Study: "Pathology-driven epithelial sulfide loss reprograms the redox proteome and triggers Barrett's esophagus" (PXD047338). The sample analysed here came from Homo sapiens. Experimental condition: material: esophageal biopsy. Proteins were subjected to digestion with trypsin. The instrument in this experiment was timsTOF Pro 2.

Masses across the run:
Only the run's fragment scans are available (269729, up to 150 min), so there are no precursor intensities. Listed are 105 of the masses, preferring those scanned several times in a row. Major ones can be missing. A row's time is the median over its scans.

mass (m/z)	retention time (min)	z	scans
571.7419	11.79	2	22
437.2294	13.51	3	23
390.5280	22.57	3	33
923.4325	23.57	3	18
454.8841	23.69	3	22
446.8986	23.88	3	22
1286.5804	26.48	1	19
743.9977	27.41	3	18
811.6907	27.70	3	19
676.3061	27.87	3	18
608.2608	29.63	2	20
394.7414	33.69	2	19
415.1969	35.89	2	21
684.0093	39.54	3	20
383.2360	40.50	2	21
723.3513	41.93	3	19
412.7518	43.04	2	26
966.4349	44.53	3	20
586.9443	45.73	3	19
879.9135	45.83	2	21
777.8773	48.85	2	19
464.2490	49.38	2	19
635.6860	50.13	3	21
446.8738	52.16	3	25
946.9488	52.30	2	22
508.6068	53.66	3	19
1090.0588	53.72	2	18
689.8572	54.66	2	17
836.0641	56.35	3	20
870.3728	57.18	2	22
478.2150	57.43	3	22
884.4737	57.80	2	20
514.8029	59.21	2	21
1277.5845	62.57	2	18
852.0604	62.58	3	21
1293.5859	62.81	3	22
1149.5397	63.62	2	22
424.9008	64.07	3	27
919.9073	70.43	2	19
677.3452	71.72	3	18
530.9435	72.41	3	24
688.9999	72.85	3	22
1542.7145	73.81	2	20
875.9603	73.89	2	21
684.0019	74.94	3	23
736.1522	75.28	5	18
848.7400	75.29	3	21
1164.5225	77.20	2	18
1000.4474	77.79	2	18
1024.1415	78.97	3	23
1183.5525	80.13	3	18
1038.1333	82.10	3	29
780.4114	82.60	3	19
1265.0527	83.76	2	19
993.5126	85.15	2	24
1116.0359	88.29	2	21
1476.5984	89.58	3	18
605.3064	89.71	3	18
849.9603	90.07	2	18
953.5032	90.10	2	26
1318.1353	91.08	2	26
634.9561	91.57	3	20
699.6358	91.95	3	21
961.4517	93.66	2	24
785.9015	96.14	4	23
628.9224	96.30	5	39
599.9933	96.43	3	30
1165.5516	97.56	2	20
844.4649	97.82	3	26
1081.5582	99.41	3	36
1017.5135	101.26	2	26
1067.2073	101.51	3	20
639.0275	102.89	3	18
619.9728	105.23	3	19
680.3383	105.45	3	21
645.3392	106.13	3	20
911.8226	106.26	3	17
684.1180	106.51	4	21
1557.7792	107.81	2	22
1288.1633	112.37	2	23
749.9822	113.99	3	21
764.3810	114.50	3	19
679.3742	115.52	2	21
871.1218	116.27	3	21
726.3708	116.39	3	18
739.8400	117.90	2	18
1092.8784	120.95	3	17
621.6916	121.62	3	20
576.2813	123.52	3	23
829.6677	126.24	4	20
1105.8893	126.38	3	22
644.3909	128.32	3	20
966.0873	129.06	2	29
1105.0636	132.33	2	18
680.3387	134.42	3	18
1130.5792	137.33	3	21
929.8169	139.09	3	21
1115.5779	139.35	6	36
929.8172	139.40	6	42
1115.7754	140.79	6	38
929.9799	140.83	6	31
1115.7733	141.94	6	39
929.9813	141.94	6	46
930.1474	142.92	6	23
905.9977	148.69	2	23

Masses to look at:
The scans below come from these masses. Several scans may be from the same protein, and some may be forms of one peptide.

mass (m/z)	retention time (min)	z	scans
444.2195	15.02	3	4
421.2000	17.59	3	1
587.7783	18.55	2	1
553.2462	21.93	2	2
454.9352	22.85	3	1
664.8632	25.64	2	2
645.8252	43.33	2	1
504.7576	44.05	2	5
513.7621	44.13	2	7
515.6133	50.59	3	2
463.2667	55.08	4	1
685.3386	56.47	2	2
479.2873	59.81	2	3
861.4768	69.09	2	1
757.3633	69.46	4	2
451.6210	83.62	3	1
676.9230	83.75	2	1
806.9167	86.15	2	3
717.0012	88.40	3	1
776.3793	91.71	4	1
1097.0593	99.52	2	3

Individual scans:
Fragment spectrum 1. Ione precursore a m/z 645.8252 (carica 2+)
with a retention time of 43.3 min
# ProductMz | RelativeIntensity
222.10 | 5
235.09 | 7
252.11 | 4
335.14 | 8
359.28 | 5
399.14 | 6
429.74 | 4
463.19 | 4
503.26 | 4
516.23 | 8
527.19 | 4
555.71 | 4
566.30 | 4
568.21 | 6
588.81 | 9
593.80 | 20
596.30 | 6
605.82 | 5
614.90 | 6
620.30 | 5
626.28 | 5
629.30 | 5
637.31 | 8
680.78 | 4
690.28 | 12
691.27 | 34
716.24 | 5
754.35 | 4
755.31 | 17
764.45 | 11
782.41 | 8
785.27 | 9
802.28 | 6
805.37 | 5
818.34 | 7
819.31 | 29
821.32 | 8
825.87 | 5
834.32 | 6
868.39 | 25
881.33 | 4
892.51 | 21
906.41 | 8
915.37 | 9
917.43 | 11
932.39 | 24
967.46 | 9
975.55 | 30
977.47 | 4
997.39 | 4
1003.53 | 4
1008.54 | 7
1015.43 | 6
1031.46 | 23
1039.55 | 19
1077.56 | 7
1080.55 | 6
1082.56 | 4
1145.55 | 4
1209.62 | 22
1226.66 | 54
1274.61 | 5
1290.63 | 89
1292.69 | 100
Proposed peptide: NHM[Oxidation]QYEIVIK (almost certain, 99%)
From: Inter-alpha-trypsin inhibitor heavy chain H1 (ITIH1, P19827)
Peak identities: 252.11 = b2, 335.14 = b3-CH4SO, 399.14 = b3, 516.23 = b8 2+, 568.21 = int M[Oxidation]QYE, 588.81 = y9 2+, 637.31 = precursor-NH3 2+, 755.31 = b6-CH4SO, 764.45 = y6, 802.28 = b6-NH3, 819.31 = b6, 868.39 = b7-CH4SO, 892.51 = y7, 915.37 = b7-NH3, 932.39 = b7, 967.46 = b8-CH4SO, 975.55 = y8-CH4SO, 1031.46 = b8, 1039.55 = y8, 1080.55 = b9-CH4SO

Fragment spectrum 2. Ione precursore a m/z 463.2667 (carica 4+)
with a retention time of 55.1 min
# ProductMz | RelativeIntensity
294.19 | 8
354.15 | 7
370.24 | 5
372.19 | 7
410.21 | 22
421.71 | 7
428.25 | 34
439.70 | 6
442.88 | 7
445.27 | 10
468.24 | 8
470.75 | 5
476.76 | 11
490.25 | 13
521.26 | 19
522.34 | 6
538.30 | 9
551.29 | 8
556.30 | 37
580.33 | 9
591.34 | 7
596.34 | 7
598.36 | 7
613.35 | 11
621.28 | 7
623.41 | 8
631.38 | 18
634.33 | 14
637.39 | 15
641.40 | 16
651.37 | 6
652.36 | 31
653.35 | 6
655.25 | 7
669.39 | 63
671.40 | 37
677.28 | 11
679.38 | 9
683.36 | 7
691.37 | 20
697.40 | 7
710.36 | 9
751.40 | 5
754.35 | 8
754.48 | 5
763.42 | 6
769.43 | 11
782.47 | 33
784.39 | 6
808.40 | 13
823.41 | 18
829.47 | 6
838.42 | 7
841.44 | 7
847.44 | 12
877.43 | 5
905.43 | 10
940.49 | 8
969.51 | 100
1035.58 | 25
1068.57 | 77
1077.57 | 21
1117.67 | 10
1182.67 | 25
Proposed peptide: KGLEQLLVGGSHLKENK (highly likely, 90%)
From: Collagen alpha-1(VI) chain (COL6A1, P12109)
Peak identities: 428.25 = b4, 538.30 = b5-H2O, 556.30 = b5, 631.38 = y5, 641.40 = a6, 652.36 = b6-NH3, 669.39 = b6, 751.40 = y6-NH3, 754.48 = a7, 782.47 = b7, 969.51 = y9, 1068.57 = y10

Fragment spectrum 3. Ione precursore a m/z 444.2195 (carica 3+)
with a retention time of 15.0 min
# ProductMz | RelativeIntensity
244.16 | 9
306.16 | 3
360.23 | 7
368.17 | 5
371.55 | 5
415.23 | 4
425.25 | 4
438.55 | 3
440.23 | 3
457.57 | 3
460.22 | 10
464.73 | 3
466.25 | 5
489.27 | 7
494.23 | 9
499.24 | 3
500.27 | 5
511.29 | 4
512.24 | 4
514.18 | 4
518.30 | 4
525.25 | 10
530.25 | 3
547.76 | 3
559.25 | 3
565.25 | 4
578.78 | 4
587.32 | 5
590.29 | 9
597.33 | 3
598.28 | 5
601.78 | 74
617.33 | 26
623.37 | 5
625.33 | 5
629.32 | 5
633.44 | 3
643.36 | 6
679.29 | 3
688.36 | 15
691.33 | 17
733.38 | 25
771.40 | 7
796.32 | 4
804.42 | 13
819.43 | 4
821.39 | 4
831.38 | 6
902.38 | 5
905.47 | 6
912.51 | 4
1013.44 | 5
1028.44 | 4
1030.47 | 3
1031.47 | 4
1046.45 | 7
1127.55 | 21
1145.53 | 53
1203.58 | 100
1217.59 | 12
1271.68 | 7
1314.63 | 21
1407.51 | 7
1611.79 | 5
Proposed peptide: KGPEADSEWRR (almost certain, 99%)
From: Eukaryotic translation initiation factor 3 subunit A (EIF3A, Q14152)
Peak identities: 438.55 = precursor-NH3 3+, 460.22 = y7 2+, 500.27 = y3-NH3, 578.78 = b10 2+, 598.28 = b6, 601.78 = y10 2+, 629.32 = y4-NH3, 733.38 = y5, 831.38 = y6-NH3, 1030.47 = y8-H2O, 1031.47 = y8-NH3, 1145.53 = y9

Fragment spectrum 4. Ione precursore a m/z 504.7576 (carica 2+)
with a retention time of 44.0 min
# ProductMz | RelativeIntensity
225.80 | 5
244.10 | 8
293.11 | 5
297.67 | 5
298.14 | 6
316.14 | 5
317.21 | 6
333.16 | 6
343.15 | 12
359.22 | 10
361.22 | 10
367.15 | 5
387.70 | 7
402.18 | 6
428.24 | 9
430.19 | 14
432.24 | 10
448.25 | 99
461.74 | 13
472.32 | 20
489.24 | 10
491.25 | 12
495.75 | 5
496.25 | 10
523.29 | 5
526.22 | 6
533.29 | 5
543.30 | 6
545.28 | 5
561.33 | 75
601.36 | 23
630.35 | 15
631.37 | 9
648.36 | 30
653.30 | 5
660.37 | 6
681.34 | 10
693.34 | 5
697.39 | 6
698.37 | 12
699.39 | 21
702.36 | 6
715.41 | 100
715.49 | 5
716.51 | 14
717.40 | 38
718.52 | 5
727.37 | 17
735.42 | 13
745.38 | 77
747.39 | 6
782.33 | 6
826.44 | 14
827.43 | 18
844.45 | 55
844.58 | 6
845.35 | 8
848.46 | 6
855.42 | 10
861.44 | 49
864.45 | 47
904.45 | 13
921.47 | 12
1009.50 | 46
Proposed peptide: SGFS[Dehydrated]SISVSR (about even, 60%); alternatively SGFSS[Dehydrated]ISVSR (less likely, 25%)
The peaks do not settle the modification site.
From: Keratin, type II cytoskeletal 6C (KRT6C, P48668) (or a close relative), a common contaminant
Peak identities for the leading candidate: 361.22 = y3, 448.25 = y4, 495.75 = precursor-H2O 2+, 496.25 = precursor-NH3 2+, 561.33 = y5, 630.35 = y6-H2O, 648.36 = y6, 699.39 = y7-H2O, 864.45 = y8, 904.45 = y9-NH3, 921.47 = y9

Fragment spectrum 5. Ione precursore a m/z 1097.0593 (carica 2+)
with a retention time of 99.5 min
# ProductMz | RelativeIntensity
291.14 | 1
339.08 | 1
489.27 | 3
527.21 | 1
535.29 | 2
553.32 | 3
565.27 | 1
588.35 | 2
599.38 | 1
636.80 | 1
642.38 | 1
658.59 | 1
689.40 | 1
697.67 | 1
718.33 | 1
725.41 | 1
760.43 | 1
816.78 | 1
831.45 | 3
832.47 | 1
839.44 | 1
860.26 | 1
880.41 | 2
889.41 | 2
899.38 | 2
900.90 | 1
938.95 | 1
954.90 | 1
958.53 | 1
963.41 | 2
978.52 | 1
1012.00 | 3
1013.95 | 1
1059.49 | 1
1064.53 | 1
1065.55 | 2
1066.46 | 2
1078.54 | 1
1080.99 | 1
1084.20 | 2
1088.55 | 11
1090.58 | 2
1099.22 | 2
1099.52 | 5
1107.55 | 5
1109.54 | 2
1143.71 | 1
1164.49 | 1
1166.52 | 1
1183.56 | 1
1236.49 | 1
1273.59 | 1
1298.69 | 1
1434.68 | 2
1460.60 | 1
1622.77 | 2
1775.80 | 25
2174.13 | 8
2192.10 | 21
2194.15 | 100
Proposed peptide: GLVSTLQSATEQM[Oxidation]AATVAGSVR (highly likely, 90%)
From: Enhancer of mRNA-decapping protein 4 (EDC4, Q6P2E9)
Peak identities: 489.27 = y5, 588.35 = y6, 689.40 = y7, 760.43 = y8, 958.53 = b10, 978.52 = y10, 1012.00 = y20 2+, 1088.55 = precursor-NH3 2+, 1622.77 = y16

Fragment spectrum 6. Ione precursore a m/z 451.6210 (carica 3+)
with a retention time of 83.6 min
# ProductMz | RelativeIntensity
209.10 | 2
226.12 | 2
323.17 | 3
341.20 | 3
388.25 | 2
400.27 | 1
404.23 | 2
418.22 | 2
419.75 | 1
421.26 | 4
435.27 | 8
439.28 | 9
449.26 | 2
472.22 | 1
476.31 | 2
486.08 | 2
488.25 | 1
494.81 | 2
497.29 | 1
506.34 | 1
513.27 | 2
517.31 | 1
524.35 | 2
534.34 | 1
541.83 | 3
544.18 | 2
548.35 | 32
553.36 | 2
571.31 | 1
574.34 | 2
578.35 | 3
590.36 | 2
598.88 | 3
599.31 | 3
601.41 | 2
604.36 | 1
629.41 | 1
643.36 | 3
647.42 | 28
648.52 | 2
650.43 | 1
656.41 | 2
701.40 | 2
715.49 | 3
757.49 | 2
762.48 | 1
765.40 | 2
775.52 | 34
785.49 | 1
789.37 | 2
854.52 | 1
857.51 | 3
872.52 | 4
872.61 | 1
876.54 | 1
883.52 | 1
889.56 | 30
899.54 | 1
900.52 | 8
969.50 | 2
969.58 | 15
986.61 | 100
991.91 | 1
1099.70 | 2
Proposed peptide: GVPIPNKVIFIR (almost certain, 99%)
From: Alpha-2-macroglobulin (A2M, P01023)
Peak identities: 435.27 = y3, 548.35 = y4, 590.36 = y10-NH3 2+, 598.88 = y10 2+, 647.42 = y5, 775.52 = y6, 872.52 = y7-NH3, 889.56 = y7, 969.58 = y8-NH3, 986.61 = y8, 1099.70 = y9

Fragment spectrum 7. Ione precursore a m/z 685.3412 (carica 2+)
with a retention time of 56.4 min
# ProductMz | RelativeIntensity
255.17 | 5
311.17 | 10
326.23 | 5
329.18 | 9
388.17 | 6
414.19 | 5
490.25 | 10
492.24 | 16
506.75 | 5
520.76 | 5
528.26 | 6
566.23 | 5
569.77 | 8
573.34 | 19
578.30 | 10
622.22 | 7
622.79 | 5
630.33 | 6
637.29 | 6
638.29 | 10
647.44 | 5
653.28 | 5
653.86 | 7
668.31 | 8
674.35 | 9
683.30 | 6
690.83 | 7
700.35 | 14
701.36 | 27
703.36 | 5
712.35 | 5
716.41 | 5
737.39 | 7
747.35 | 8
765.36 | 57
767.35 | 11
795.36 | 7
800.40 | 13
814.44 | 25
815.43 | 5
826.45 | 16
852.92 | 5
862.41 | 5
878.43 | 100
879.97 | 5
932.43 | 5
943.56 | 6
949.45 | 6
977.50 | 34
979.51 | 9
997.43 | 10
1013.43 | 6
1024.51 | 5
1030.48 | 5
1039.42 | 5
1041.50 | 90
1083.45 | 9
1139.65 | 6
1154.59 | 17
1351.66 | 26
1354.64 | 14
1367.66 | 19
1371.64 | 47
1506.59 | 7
Proposed peptide: NTLYLQM[Oxidation]SS[Formyl]LR (about even, 45%); alternatively NTLYLQM[Oxidation]S[Formyl]SLR (about even, 40%)
The peaks do not settle the modification site.
From: Immunoglobulin heavy variable 3-64D (IGHV3-64D, A0A0J9YX35)
Peak identities for the leading candidate: 311.17 = b3-H2O, 329.18 = b3, 490.25 = y4, 492.24 = b4, 637.29 = y5, 701.36 = y6-CH4SO, 747.35 = y6-H2O, 765.36 = y6, 814.44 = y7-CH4SO, 862.41 = b7-H2O, 878.43 = y7, 949.45 = b8-H2O, 977.50 = y8-CH4SO, 1041.50 = y8, 1154.59 = y9

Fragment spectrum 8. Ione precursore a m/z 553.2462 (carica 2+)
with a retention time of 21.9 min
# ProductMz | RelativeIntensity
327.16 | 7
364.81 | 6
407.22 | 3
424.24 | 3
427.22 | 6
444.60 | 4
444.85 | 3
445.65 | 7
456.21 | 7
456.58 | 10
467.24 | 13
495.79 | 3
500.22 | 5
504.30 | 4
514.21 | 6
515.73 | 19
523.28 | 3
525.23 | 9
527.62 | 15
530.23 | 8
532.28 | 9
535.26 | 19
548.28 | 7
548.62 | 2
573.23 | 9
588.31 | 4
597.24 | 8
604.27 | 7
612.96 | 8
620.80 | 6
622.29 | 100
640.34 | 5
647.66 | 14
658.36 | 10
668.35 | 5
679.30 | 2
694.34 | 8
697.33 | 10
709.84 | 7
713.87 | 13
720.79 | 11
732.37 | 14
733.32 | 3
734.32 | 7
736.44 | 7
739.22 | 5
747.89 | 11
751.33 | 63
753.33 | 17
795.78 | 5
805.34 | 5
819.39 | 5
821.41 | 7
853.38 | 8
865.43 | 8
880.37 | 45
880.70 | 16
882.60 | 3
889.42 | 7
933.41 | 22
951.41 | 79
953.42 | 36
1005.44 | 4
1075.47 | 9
Proposed peptide: GPAEESSSWR (almost certain, 99%)
From: Eukaryotic translation initiation factor 3 subunit A (EIF3A, Q14152)
Peak identities: 514.21 = int PAEES, 515.73 = y9-H2O 2+, 535.26 = y4, 604.27 = y5-H2O, 622.29 = y5, 733.32 = y6-H2O, 751.33 = y6, 880.37 = y7, 933.41 = y8-H2O, 951.41 = y8

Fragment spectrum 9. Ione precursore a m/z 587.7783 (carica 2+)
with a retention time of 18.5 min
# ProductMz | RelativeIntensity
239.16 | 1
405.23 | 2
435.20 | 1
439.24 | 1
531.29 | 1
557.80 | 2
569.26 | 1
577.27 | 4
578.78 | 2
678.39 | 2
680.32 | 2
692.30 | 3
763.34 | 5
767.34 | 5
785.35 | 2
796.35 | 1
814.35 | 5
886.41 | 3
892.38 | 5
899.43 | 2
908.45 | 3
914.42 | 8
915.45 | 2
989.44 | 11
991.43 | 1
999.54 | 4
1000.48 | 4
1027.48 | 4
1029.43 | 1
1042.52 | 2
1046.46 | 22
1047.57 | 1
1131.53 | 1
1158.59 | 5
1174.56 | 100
Proposed peptide: KGPEADSEWR (almost certain, 99%)
From: Eukaryotic translation initiation factor 3 subunit A (EIF3A, Q14152)
Peak identities: 577.27 = y4, 578.78 = precursor-H2O 2+, 692.30 = y5, 763.34 = y6, 796.35 = b8-H2O, 814.35 = b8, 892.38 = y7, 989.44 = y8, 1029.43 = y9-NH3, 1046.46 = y9, 1174.56 = precursor

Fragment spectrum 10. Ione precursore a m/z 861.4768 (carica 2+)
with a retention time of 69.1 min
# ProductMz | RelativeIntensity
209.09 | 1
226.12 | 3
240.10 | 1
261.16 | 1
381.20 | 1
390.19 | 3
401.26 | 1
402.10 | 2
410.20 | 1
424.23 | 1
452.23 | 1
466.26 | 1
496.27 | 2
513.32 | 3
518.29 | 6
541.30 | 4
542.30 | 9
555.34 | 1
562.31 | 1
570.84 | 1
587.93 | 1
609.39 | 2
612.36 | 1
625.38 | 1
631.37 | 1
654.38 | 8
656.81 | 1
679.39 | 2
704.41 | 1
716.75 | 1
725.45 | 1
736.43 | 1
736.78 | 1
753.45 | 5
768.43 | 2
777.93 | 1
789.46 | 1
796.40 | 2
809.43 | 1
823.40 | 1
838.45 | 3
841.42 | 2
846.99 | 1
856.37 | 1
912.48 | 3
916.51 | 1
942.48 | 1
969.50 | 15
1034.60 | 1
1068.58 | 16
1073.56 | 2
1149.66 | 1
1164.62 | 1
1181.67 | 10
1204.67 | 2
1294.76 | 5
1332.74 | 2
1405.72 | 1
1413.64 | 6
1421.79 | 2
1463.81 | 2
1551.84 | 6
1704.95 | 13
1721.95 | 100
Compared with scan 2, the neutral mass is about 128.10 Da lighter. Recurring here: that scan's y5, y9 and y10. Moved by the same mass: scan 2's b6 to 541.30 (b5 here), b7 to 654.38 (b6 here).
Proposed peptide: GLEQLLVGGSHLKENK (almost certain, 99%)
From: Collagen alpha-1(VI) chain (COL6A1, P12109)
Peak identities: 261.16 = y2, 390.19 = y3, 410.20 = b4-H2O, 518.29 = y4, 541.30 = b5, 631.37 = y5, 654.38 = b6, 736.43 = b7-NH3, 753.45 = b7, 768.43 = y6, 838.45 = y7-NH3, 912.48 = y8, 969.50 = y9, 1068.58 = y10, 1073.56 = b11-H2O, 1164.62 = y11-NH3, 1181.67 = y11, 1204.67 = b12, 1294.76 = y12, 1332.74 = b13, 1551.84 = y14, 1721.95 = precursor

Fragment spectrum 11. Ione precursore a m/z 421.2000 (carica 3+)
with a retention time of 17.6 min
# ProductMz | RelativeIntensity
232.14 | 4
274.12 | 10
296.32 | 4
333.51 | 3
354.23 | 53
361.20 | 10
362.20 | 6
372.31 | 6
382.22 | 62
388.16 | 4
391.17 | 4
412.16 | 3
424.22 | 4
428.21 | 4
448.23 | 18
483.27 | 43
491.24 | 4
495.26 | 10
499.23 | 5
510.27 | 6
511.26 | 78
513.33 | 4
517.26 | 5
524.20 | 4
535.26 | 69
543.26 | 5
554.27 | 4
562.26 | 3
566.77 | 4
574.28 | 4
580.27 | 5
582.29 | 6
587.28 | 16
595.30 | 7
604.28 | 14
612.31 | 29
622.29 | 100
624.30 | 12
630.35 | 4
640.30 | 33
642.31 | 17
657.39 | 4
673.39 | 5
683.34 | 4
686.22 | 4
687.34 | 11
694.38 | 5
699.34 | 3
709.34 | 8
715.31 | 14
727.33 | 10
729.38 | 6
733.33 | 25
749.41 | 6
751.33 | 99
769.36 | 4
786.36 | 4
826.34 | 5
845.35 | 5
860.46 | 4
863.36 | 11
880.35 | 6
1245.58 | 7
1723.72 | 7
Compared with scan 8, this peptide measures about 156.10 Da heavier. The peaks in common include scan 8's y4, y5 and y6.
Proposed peptide: RGPAEESSSWR (almost certain, 99%)
From: Eukaryotic translation initiation factor 3 subunit A (EIF3A, Q14152)
Peak identities: 274.12 = int SW, 354.23 = a4, 382.22 = b4, 448.23 = y3, 483.27 = a5, 511.26 = b5, 535.26 = y4, 604.28 = y5-H2O, 612.31 = a6, 622.29 = y5, 640.30 = b6, 699.34 = a7, 727.33 = b7, 733.33 = y6-H2O, 751.33 = y6

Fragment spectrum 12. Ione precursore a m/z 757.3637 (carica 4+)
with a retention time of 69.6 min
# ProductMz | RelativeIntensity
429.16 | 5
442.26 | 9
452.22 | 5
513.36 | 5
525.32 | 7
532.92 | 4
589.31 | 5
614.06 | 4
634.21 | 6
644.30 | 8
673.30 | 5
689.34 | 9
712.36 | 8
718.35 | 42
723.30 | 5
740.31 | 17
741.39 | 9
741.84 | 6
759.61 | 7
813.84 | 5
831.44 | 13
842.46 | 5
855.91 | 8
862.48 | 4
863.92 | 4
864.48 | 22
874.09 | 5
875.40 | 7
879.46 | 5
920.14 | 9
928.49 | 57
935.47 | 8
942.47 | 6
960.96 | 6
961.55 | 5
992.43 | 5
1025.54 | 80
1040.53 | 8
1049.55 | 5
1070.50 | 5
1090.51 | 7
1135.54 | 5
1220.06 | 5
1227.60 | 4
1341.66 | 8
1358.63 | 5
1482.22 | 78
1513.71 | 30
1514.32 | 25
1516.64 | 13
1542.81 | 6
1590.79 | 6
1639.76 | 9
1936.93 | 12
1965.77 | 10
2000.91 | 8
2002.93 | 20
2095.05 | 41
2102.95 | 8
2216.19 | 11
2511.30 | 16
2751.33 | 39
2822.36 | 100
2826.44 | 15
Proposed peptide: GM[Oxidation]ADQDGLKPTIDKPSEDSPPLEM[Oxidation]LGPR (highly likely, 90%)
From: Inter-alpha-trypsin inhibitor heavy chain H1 (ITIH1, P19827)
Peak identities: 429.16 = int PSED, 589.31 = y5, 634.21 = b6, 718.35 = y6, 740.31 = b8-CH4SO, 831.44 = y7, 879.46 = y24 3+, 928.49 = y8, 961.55 = y9-CH4SO, 992.43 = b19-H2O 2+, 1025.54 = y9, 1227.60 = y11, 1358.63 = b13, 1513.71 = precursor 2+, 2095.05 = y19, 2751.33 = y25, 2822.36 = y26

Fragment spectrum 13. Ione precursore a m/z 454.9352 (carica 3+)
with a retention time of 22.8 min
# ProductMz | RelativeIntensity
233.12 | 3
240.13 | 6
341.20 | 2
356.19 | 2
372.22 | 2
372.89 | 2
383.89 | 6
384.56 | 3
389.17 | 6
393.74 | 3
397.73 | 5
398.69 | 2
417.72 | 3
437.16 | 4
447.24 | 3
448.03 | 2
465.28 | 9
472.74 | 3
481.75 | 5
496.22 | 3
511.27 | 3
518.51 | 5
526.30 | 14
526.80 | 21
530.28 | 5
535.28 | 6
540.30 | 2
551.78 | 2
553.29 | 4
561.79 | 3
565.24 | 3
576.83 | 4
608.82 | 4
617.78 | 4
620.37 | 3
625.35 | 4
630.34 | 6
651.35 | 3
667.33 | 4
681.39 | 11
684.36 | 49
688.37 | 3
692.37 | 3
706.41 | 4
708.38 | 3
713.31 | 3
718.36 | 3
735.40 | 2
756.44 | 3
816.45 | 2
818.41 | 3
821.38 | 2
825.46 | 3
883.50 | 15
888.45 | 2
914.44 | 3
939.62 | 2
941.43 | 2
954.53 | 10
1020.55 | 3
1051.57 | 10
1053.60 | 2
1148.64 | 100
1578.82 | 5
Proposed peptide: ITPPAAKPGSPQAK (highly likely, 90%)
From: Nuclear pore complex protein Nup214 (NUP214, P35658)
Peak identities: 240.13 = int PAA, 397.73 = y8-H2O 2+, 465.28 = int PPAAK, 526.30 = y11 2+, 530.28 = y5, 625.35 = y13 2+, 667.33 = y7-NH3, 684.36 = y7, 883.50 = y9, 954.53 = y10, 1051.57 = y11, 1148.64 = y12

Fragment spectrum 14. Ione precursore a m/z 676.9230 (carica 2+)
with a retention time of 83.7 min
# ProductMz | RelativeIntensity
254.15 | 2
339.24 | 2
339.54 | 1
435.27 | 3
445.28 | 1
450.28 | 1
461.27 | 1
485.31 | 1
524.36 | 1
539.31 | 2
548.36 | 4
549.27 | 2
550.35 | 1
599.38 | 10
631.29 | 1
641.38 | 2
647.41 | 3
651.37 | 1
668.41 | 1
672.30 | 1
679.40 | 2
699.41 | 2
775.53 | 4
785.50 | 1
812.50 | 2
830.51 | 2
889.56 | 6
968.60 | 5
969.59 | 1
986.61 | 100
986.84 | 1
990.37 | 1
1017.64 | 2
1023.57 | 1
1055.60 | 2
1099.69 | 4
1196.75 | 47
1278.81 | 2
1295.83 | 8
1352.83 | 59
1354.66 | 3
Same neutral mass as scan 6, in a different charge state and at about the same time. Shared peaks include that scan's y3, y4, y6, y7, y8 and y9.
Proposed peptide: GVPIPNKVIFIR (almost certain, 99%)
From: Alpha-2-macroglobulin (A2M, P01023)
Peak identities: 254.15 = b3, 435.27 = y3, 445.28 = y7 2+, 485.31 = y8-NH3 2+, 548.36 = y4, 550.35 = y9 2+, 668.41 = precursor-NH3 2+, 699.41 = int PNKVIF, 775.53 = y6, 889.56 = y7, 969.59 = y8-NH3, 986.61 = y8, 1099.69 = y9, 1196.75 = y10, 1278.81 = y11-NH3, 1295.83 = y11, 1352.83 = precursor

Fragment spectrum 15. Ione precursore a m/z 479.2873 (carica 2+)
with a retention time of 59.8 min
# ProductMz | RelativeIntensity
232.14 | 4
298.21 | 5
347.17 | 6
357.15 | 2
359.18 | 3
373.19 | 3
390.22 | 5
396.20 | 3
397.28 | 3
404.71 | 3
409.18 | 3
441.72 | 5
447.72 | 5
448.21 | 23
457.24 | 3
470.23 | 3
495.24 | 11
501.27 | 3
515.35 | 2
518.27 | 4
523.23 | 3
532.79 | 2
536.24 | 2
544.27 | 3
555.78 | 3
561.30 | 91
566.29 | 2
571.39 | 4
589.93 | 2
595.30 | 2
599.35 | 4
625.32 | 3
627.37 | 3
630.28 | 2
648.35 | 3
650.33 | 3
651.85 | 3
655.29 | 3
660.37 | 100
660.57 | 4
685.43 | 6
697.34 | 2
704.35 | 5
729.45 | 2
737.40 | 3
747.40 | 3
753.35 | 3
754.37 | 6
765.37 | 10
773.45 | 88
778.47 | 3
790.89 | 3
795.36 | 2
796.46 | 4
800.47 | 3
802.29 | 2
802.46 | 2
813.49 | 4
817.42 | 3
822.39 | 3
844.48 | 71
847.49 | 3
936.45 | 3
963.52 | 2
Proposed peptide: IALVITDGR (almost certain, 99%)
From: Collagen alpha-1(VI) chain (COL6A1, P12109)
Peak identities: 232.14 = y2, 298.21 = b3, 347.17 = y3, 397.28 = b4, 448.21 = y4, 544.27 = y5-NH3, 561.30 = y5, 660.37 = y6, 773.45 = y7, 844.48 = y8

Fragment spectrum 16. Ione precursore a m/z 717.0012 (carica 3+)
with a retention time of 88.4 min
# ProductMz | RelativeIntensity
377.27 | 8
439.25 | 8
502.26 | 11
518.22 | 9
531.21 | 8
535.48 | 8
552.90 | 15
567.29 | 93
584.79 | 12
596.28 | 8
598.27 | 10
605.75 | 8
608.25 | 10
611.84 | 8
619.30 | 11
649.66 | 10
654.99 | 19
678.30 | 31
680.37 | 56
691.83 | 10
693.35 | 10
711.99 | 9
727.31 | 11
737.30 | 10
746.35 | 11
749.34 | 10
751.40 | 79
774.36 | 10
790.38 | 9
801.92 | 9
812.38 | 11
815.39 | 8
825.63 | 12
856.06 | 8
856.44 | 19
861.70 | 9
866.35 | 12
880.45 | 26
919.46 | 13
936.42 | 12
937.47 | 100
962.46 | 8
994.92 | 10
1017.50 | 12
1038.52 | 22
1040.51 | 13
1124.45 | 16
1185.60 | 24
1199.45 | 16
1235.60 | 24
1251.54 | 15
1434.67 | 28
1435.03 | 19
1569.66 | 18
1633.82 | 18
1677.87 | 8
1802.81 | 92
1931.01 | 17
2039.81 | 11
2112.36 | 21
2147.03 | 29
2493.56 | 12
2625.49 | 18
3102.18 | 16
Proposed peptide: SLQWM[Dioxidation]AGGTFTGEALQYTR (about even, 55%); alternatively SLQW[Dioxidation]MAGGTFTGEALQYTR (less likely, 35%)
The peaks do not settle the modification site.
From: Collagen alpha-1(VI) chain (COL6A1, P12109)
Peak identities for the leading candidate: 567.29 = y4, 584.79 = y10-NH3 2+, 678.30 = b5, 680.37 = y5, 691.83 = y13-H2O 2+, 749.34 = b6, 751.40 = y6, 880.45 = y7, 919.46 = y8-H2O, 937.47 = y8, 1038.52 = y9, 1185.60 = y10, 1251.54 = b12-H2O, 1802.81 = y16-H2O

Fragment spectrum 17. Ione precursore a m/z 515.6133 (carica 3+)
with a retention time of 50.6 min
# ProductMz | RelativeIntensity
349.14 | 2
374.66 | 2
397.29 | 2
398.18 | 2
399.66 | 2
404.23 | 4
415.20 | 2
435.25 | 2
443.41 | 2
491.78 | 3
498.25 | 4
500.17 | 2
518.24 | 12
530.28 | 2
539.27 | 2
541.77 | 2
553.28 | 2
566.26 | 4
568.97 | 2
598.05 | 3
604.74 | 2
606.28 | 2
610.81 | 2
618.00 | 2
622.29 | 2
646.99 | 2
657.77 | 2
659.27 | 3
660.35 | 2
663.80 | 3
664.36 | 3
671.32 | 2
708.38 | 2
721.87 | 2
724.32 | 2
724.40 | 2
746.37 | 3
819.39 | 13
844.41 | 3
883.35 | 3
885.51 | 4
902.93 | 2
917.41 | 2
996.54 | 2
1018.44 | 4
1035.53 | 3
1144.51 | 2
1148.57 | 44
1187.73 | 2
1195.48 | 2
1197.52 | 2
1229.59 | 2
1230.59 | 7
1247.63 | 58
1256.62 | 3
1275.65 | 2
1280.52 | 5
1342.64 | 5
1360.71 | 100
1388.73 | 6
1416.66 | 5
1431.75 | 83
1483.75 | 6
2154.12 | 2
Relative to scan 15, this peptide measures about 587.26 Da heavier. The peaks in common include scan 15's b4. Shifted by that mass: that scan's y2 to 819.39 (y7 here), y5 to 1148.57 (y10 here), y6 to 1247.63 (y11 here), y7 to 1360.71 (y12 here), y8 to 1431.75 (y13 here).
Proposed peptide: IALVITDGRSDTQR (almost certain, 99%)
From: Collagen alpha-1(VI) chain (COL6A1, P12109)
Peak identities: 397.29 = b4, 404.23 = y3, 518.24 = y9 2+, 566.26 = y10-NH3 2+, 606.28 = y5, 819.39 = y7, 917.41 = y8-NH3, 1018.44 = y9-NH3, 1148.57 = y10, 1230.59 = y11-NH3, 1247.63 = y11, 1360.71 = y12, 1431.75 = y13

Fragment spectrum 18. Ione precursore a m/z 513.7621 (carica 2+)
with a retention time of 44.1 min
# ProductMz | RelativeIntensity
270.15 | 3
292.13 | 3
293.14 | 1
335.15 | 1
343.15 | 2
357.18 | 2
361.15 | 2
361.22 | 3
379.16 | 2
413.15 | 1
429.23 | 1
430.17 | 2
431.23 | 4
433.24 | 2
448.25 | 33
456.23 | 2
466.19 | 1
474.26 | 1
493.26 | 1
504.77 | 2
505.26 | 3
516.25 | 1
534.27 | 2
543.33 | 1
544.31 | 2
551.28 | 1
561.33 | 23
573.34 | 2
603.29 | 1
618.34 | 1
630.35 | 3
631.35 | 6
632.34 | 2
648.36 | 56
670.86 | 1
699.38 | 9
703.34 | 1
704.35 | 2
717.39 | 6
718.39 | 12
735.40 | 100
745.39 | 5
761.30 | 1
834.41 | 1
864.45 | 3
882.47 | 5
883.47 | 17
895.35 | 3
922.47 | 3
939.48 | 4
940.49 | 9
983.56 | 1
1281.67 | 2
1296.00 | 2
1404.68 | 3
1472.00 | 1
Proposed peptide: SGFSSISVSR (almost certain, 99%)
From: Keratin, type II cytoskeletal 6C (KRT6C, P48668) (or a close relative), a common contaminant
Peak identities: 292.13 = b3, 361.15 = b4-H2O, 361.22 = y3, 379.16 = b4, 431.23 = y4-NH3, 448.25 = y4, 466.19 = b5, 504.77 = precursor-H2O 2+, 543.33 = y5-H2O, 544.31 = y5-NH3, 561.33 = y5, 630.35 = y6-H2O, 631.35 = y6-NH3, 648.36 = y6, 717.39 = y7-H2O, 735.40 = y7, 834.41 = b9-H2O, 864.45 = y8-H2O, 882.47 = y8, 922.47 = y9-NH3, 939.48 = y9

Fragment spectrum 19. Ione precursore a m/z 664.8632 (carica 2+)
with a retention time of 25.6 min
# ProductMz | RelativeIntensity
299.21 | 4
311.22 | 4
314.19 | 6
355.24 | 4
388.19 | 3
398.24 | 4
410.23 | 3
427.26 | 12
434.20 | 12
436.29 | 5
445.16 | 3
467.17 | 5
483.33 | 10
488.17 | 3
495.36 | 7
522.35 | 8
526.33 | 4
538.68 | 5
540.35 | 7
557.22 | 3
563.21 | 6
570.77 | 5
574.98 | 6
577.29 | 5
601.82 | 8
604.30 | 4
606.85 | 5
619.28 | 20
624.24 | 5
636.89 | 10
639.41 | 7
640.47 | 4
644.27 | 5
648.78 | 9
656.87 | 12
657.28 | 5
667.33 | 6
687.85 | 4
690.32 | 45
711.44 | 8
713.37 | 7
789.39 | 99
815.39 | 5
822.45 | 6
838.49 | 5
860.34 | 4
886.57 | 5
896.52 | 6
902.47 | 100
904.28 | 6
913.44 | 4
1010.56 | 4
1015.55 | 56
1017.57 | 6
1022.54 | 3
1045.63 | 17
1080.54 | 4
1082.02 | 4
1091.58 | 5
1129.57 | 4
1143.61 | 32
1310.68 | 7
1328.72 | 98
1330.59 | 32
Proposed peptide: GKQLIVANAGDSR (almost certain, 98%)
From: Protein phosphatase 1G (PPM1G, O15355)
Peak identities: 314.19 = b3, 410.23 = b4-NH3, 427.26 = b4, 434.20 = y4, 483.33 = int KQLI, 540.35 = b5, 619.28 = y6, 639.41 = b6, 690.32 = y7, 789.39 = y8, 902.47 = y9, 1015.55 = y10, 1143.61 = y11, 1328.72 = precursor

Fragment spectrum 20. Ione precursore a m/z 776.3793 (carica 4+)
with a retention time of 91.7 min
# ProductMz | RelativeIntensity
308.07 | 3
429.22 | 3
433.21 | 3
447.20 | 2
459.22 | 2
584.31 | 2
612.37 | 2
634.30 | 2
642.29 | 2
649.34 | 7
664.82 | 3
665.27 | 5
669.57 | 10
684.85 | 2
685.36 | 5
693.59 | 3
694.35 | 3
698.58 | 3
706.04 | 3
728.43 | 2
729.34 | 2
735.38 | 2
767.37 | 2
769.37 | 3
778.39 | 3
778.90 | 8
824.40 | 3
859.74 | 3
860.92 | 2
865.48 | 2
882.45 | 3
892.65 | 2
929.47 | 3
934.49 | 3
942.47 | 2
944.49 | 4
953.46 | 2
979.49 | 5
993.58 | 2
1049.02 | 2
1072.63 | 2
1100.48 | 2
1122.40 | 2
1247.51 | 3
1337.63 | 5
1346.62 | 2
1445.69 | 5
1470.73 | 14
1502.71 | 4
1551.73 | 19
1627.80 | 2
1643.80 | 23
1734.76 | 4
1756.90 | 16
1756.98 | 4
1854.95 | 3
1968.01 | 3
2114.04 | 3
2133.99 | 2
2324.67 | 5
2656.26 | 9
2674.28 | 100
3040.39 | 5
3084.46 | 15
Proposed peptide: VGGTNPN[Deamidated]GGSFEEVLSSTAHASAQSLAGGSRR (more likely than not, 80%)
From: Tumor protein D53 (TPD52L1, Q16890), if the peptide is right
Peak identities: 649.34 = y13 2+, 684.85 = y14 2+, 735.38 = y15 2+, 778.90 = y16 2+, 859.74 = y26 3+, 1049.02 = y21-NH3 2+, 1247.51 = b13, 1337.63 = y27 2+, 1551.73 = precursor 2+, 1643.80 = y17, 1734.76 = b18, 1756.90 = y18, 1968.01 = y20-NH3, 2114.04 = y21, 2656.26 = y27-H2O, 2674.28 = y27

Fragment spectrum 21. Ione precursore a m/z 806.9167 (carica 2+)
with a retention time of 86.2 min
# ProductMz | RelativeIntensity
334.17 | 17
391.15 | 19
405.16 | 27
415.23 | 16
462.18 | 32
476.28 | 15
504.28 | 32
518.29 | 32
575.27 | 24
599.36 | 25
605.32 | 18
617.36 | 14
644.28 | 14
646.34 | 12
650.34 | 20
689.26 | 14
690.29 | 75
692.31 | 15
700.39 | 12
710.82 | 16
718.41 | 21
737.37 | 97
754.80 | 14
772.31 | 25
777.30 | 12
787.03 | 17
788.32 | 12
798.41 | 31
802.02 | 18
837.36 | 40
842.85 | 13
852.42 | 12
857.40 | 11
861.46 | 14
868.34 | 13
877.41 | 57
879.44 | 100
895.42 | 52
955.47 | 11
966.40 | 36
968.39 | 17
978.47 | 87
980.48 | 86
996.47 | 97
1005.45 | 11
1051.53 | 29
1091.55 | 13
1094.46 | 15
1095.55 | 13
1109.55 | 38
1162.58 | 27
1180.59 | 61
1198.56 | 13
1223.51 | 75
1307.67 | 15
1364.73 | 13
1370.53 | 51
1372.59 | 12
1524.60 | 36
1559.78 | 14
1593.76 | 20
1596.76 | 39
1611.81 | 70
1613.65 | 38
Proposed peptide: VFSVAITP[Oxidation]DHLEP[Oxidation]R (less likely, 25%); alternatively VFSVAITP[Oxidation]DH[Oxidation]LEPR (less likely, 5%); alternatively VFSVAITPDH[Oxidation]LEP[Oxidation]R (less likely, 5%)
The peaks do not settle the modification site.
From: Collagen alpha-1(VI) chain (COL6A1, P12109), if the peptide is right
Peak identities for the leading candidate: 334.17 = b3, 415.23 = b4-H2O, 476.28 = a5, 504.28 = b5, 599.36 = b6-H2O, 617.36 = b6, 650.34 = y5-NH3, 700.39 = b7-H2O, 718.41 = b7, 798.41 = precursor-NH3 2+, 877.41 = y7-H2O, 895.42 = y7, 978.47 = y8-H2O, 996.47 = y8, 1091.55 = y9-H2O, 1109.55 = y9, 1162.58 = y10-H2O, 1180.59 = y10, 1307.67 = b12-H2O

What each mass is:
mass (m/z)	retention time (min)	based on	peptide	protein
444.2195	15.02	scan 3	KGPEADSEWRR	EIF3A
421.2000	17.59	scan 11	RGPAEESSSWR	EIF3A
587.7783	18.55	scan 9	KGPEADSEWR	EIF3A
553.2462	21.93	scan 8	GPAEESSSWR	EIF3A
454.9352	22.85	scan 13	ITPPAAKPGSPQAK	NUP214
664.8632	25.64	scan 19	GKQLIVANAGDSR	PPM1G
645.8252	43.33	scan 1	NHM[Oxidation]QYEIVIK	ITIH1
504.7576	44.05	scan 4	SGFS[Dehydrated]SISVSR (site uncertain)	KRT6C (or a close relative), a contaminant
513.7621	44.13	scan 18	SGFSSISVSR	KRT6C (or a close relative), a contaminant
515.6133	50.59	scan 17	IALVITDGRSDTQR	COL6A1
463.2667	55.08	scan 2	KGLEQLLVGGSHLKENK	COL6A1
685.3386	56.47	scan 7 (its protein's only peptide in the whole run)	NTLYLQM[Oxidation]SS[Formyl]LR (site uncertain)	IGHV3-64D (rests on one peptide)
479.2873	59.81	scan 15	IALVITDGR	COL6A1
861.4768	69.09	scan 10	GLEQLLVGGSHLKENK	COL6A1
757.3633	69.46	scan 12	GM[Oxidation]ADQDGLKPTIDKPSEDSPPLEM[Oxidation]LGPR	ITIH1
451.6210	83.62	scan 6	GVPIPNKVIFIR	A2M
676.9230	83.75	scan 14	GVPIPNKVIFIR	A2M
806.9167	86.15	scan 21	VFSVAITP[Oxidation]DHLEP[Oxidation]R (only a guess)	COL6A1, if the peptide is right
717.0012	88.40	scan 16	SLQWM[Dioxidation]AGGTFTGEALQYTR (site uncertain)	COL6A1
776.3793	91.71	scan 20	VGGTNPN[Deamidated]GGSFEEVLSSTAHASAQSLAGGSRR (uncertain)	TPD52L1, if the peptide is right
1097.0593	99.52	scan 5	GLVSTLQSATEQM[Oxidation]AATVAGSVR	EDC4

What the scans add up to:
- Scans 1 and 12: 2 peptides of Inter-alpha-trypsin inhibitor heavy chain H1 (ITIH1, P19827). These scans cover residues 171-180 and 613-640 of its 911 residues.
- Scans 2, 10, 15, 16 and 17: 5 peptides of Collagen alpha-1(VI) chain (COL6A1, P12109). These scans cover residues 135-151, 693-711 and 723-736 of its 1028 residues. Scan 21 may belong here too.
- Scans 3, 8, 9 and 11: 4 peptides of Eukaryotic translation initiation factor 3 subunit A (EIF3A, Q14152). These scans cover residues 901-911 and 1250-1260 of its 1382 residues.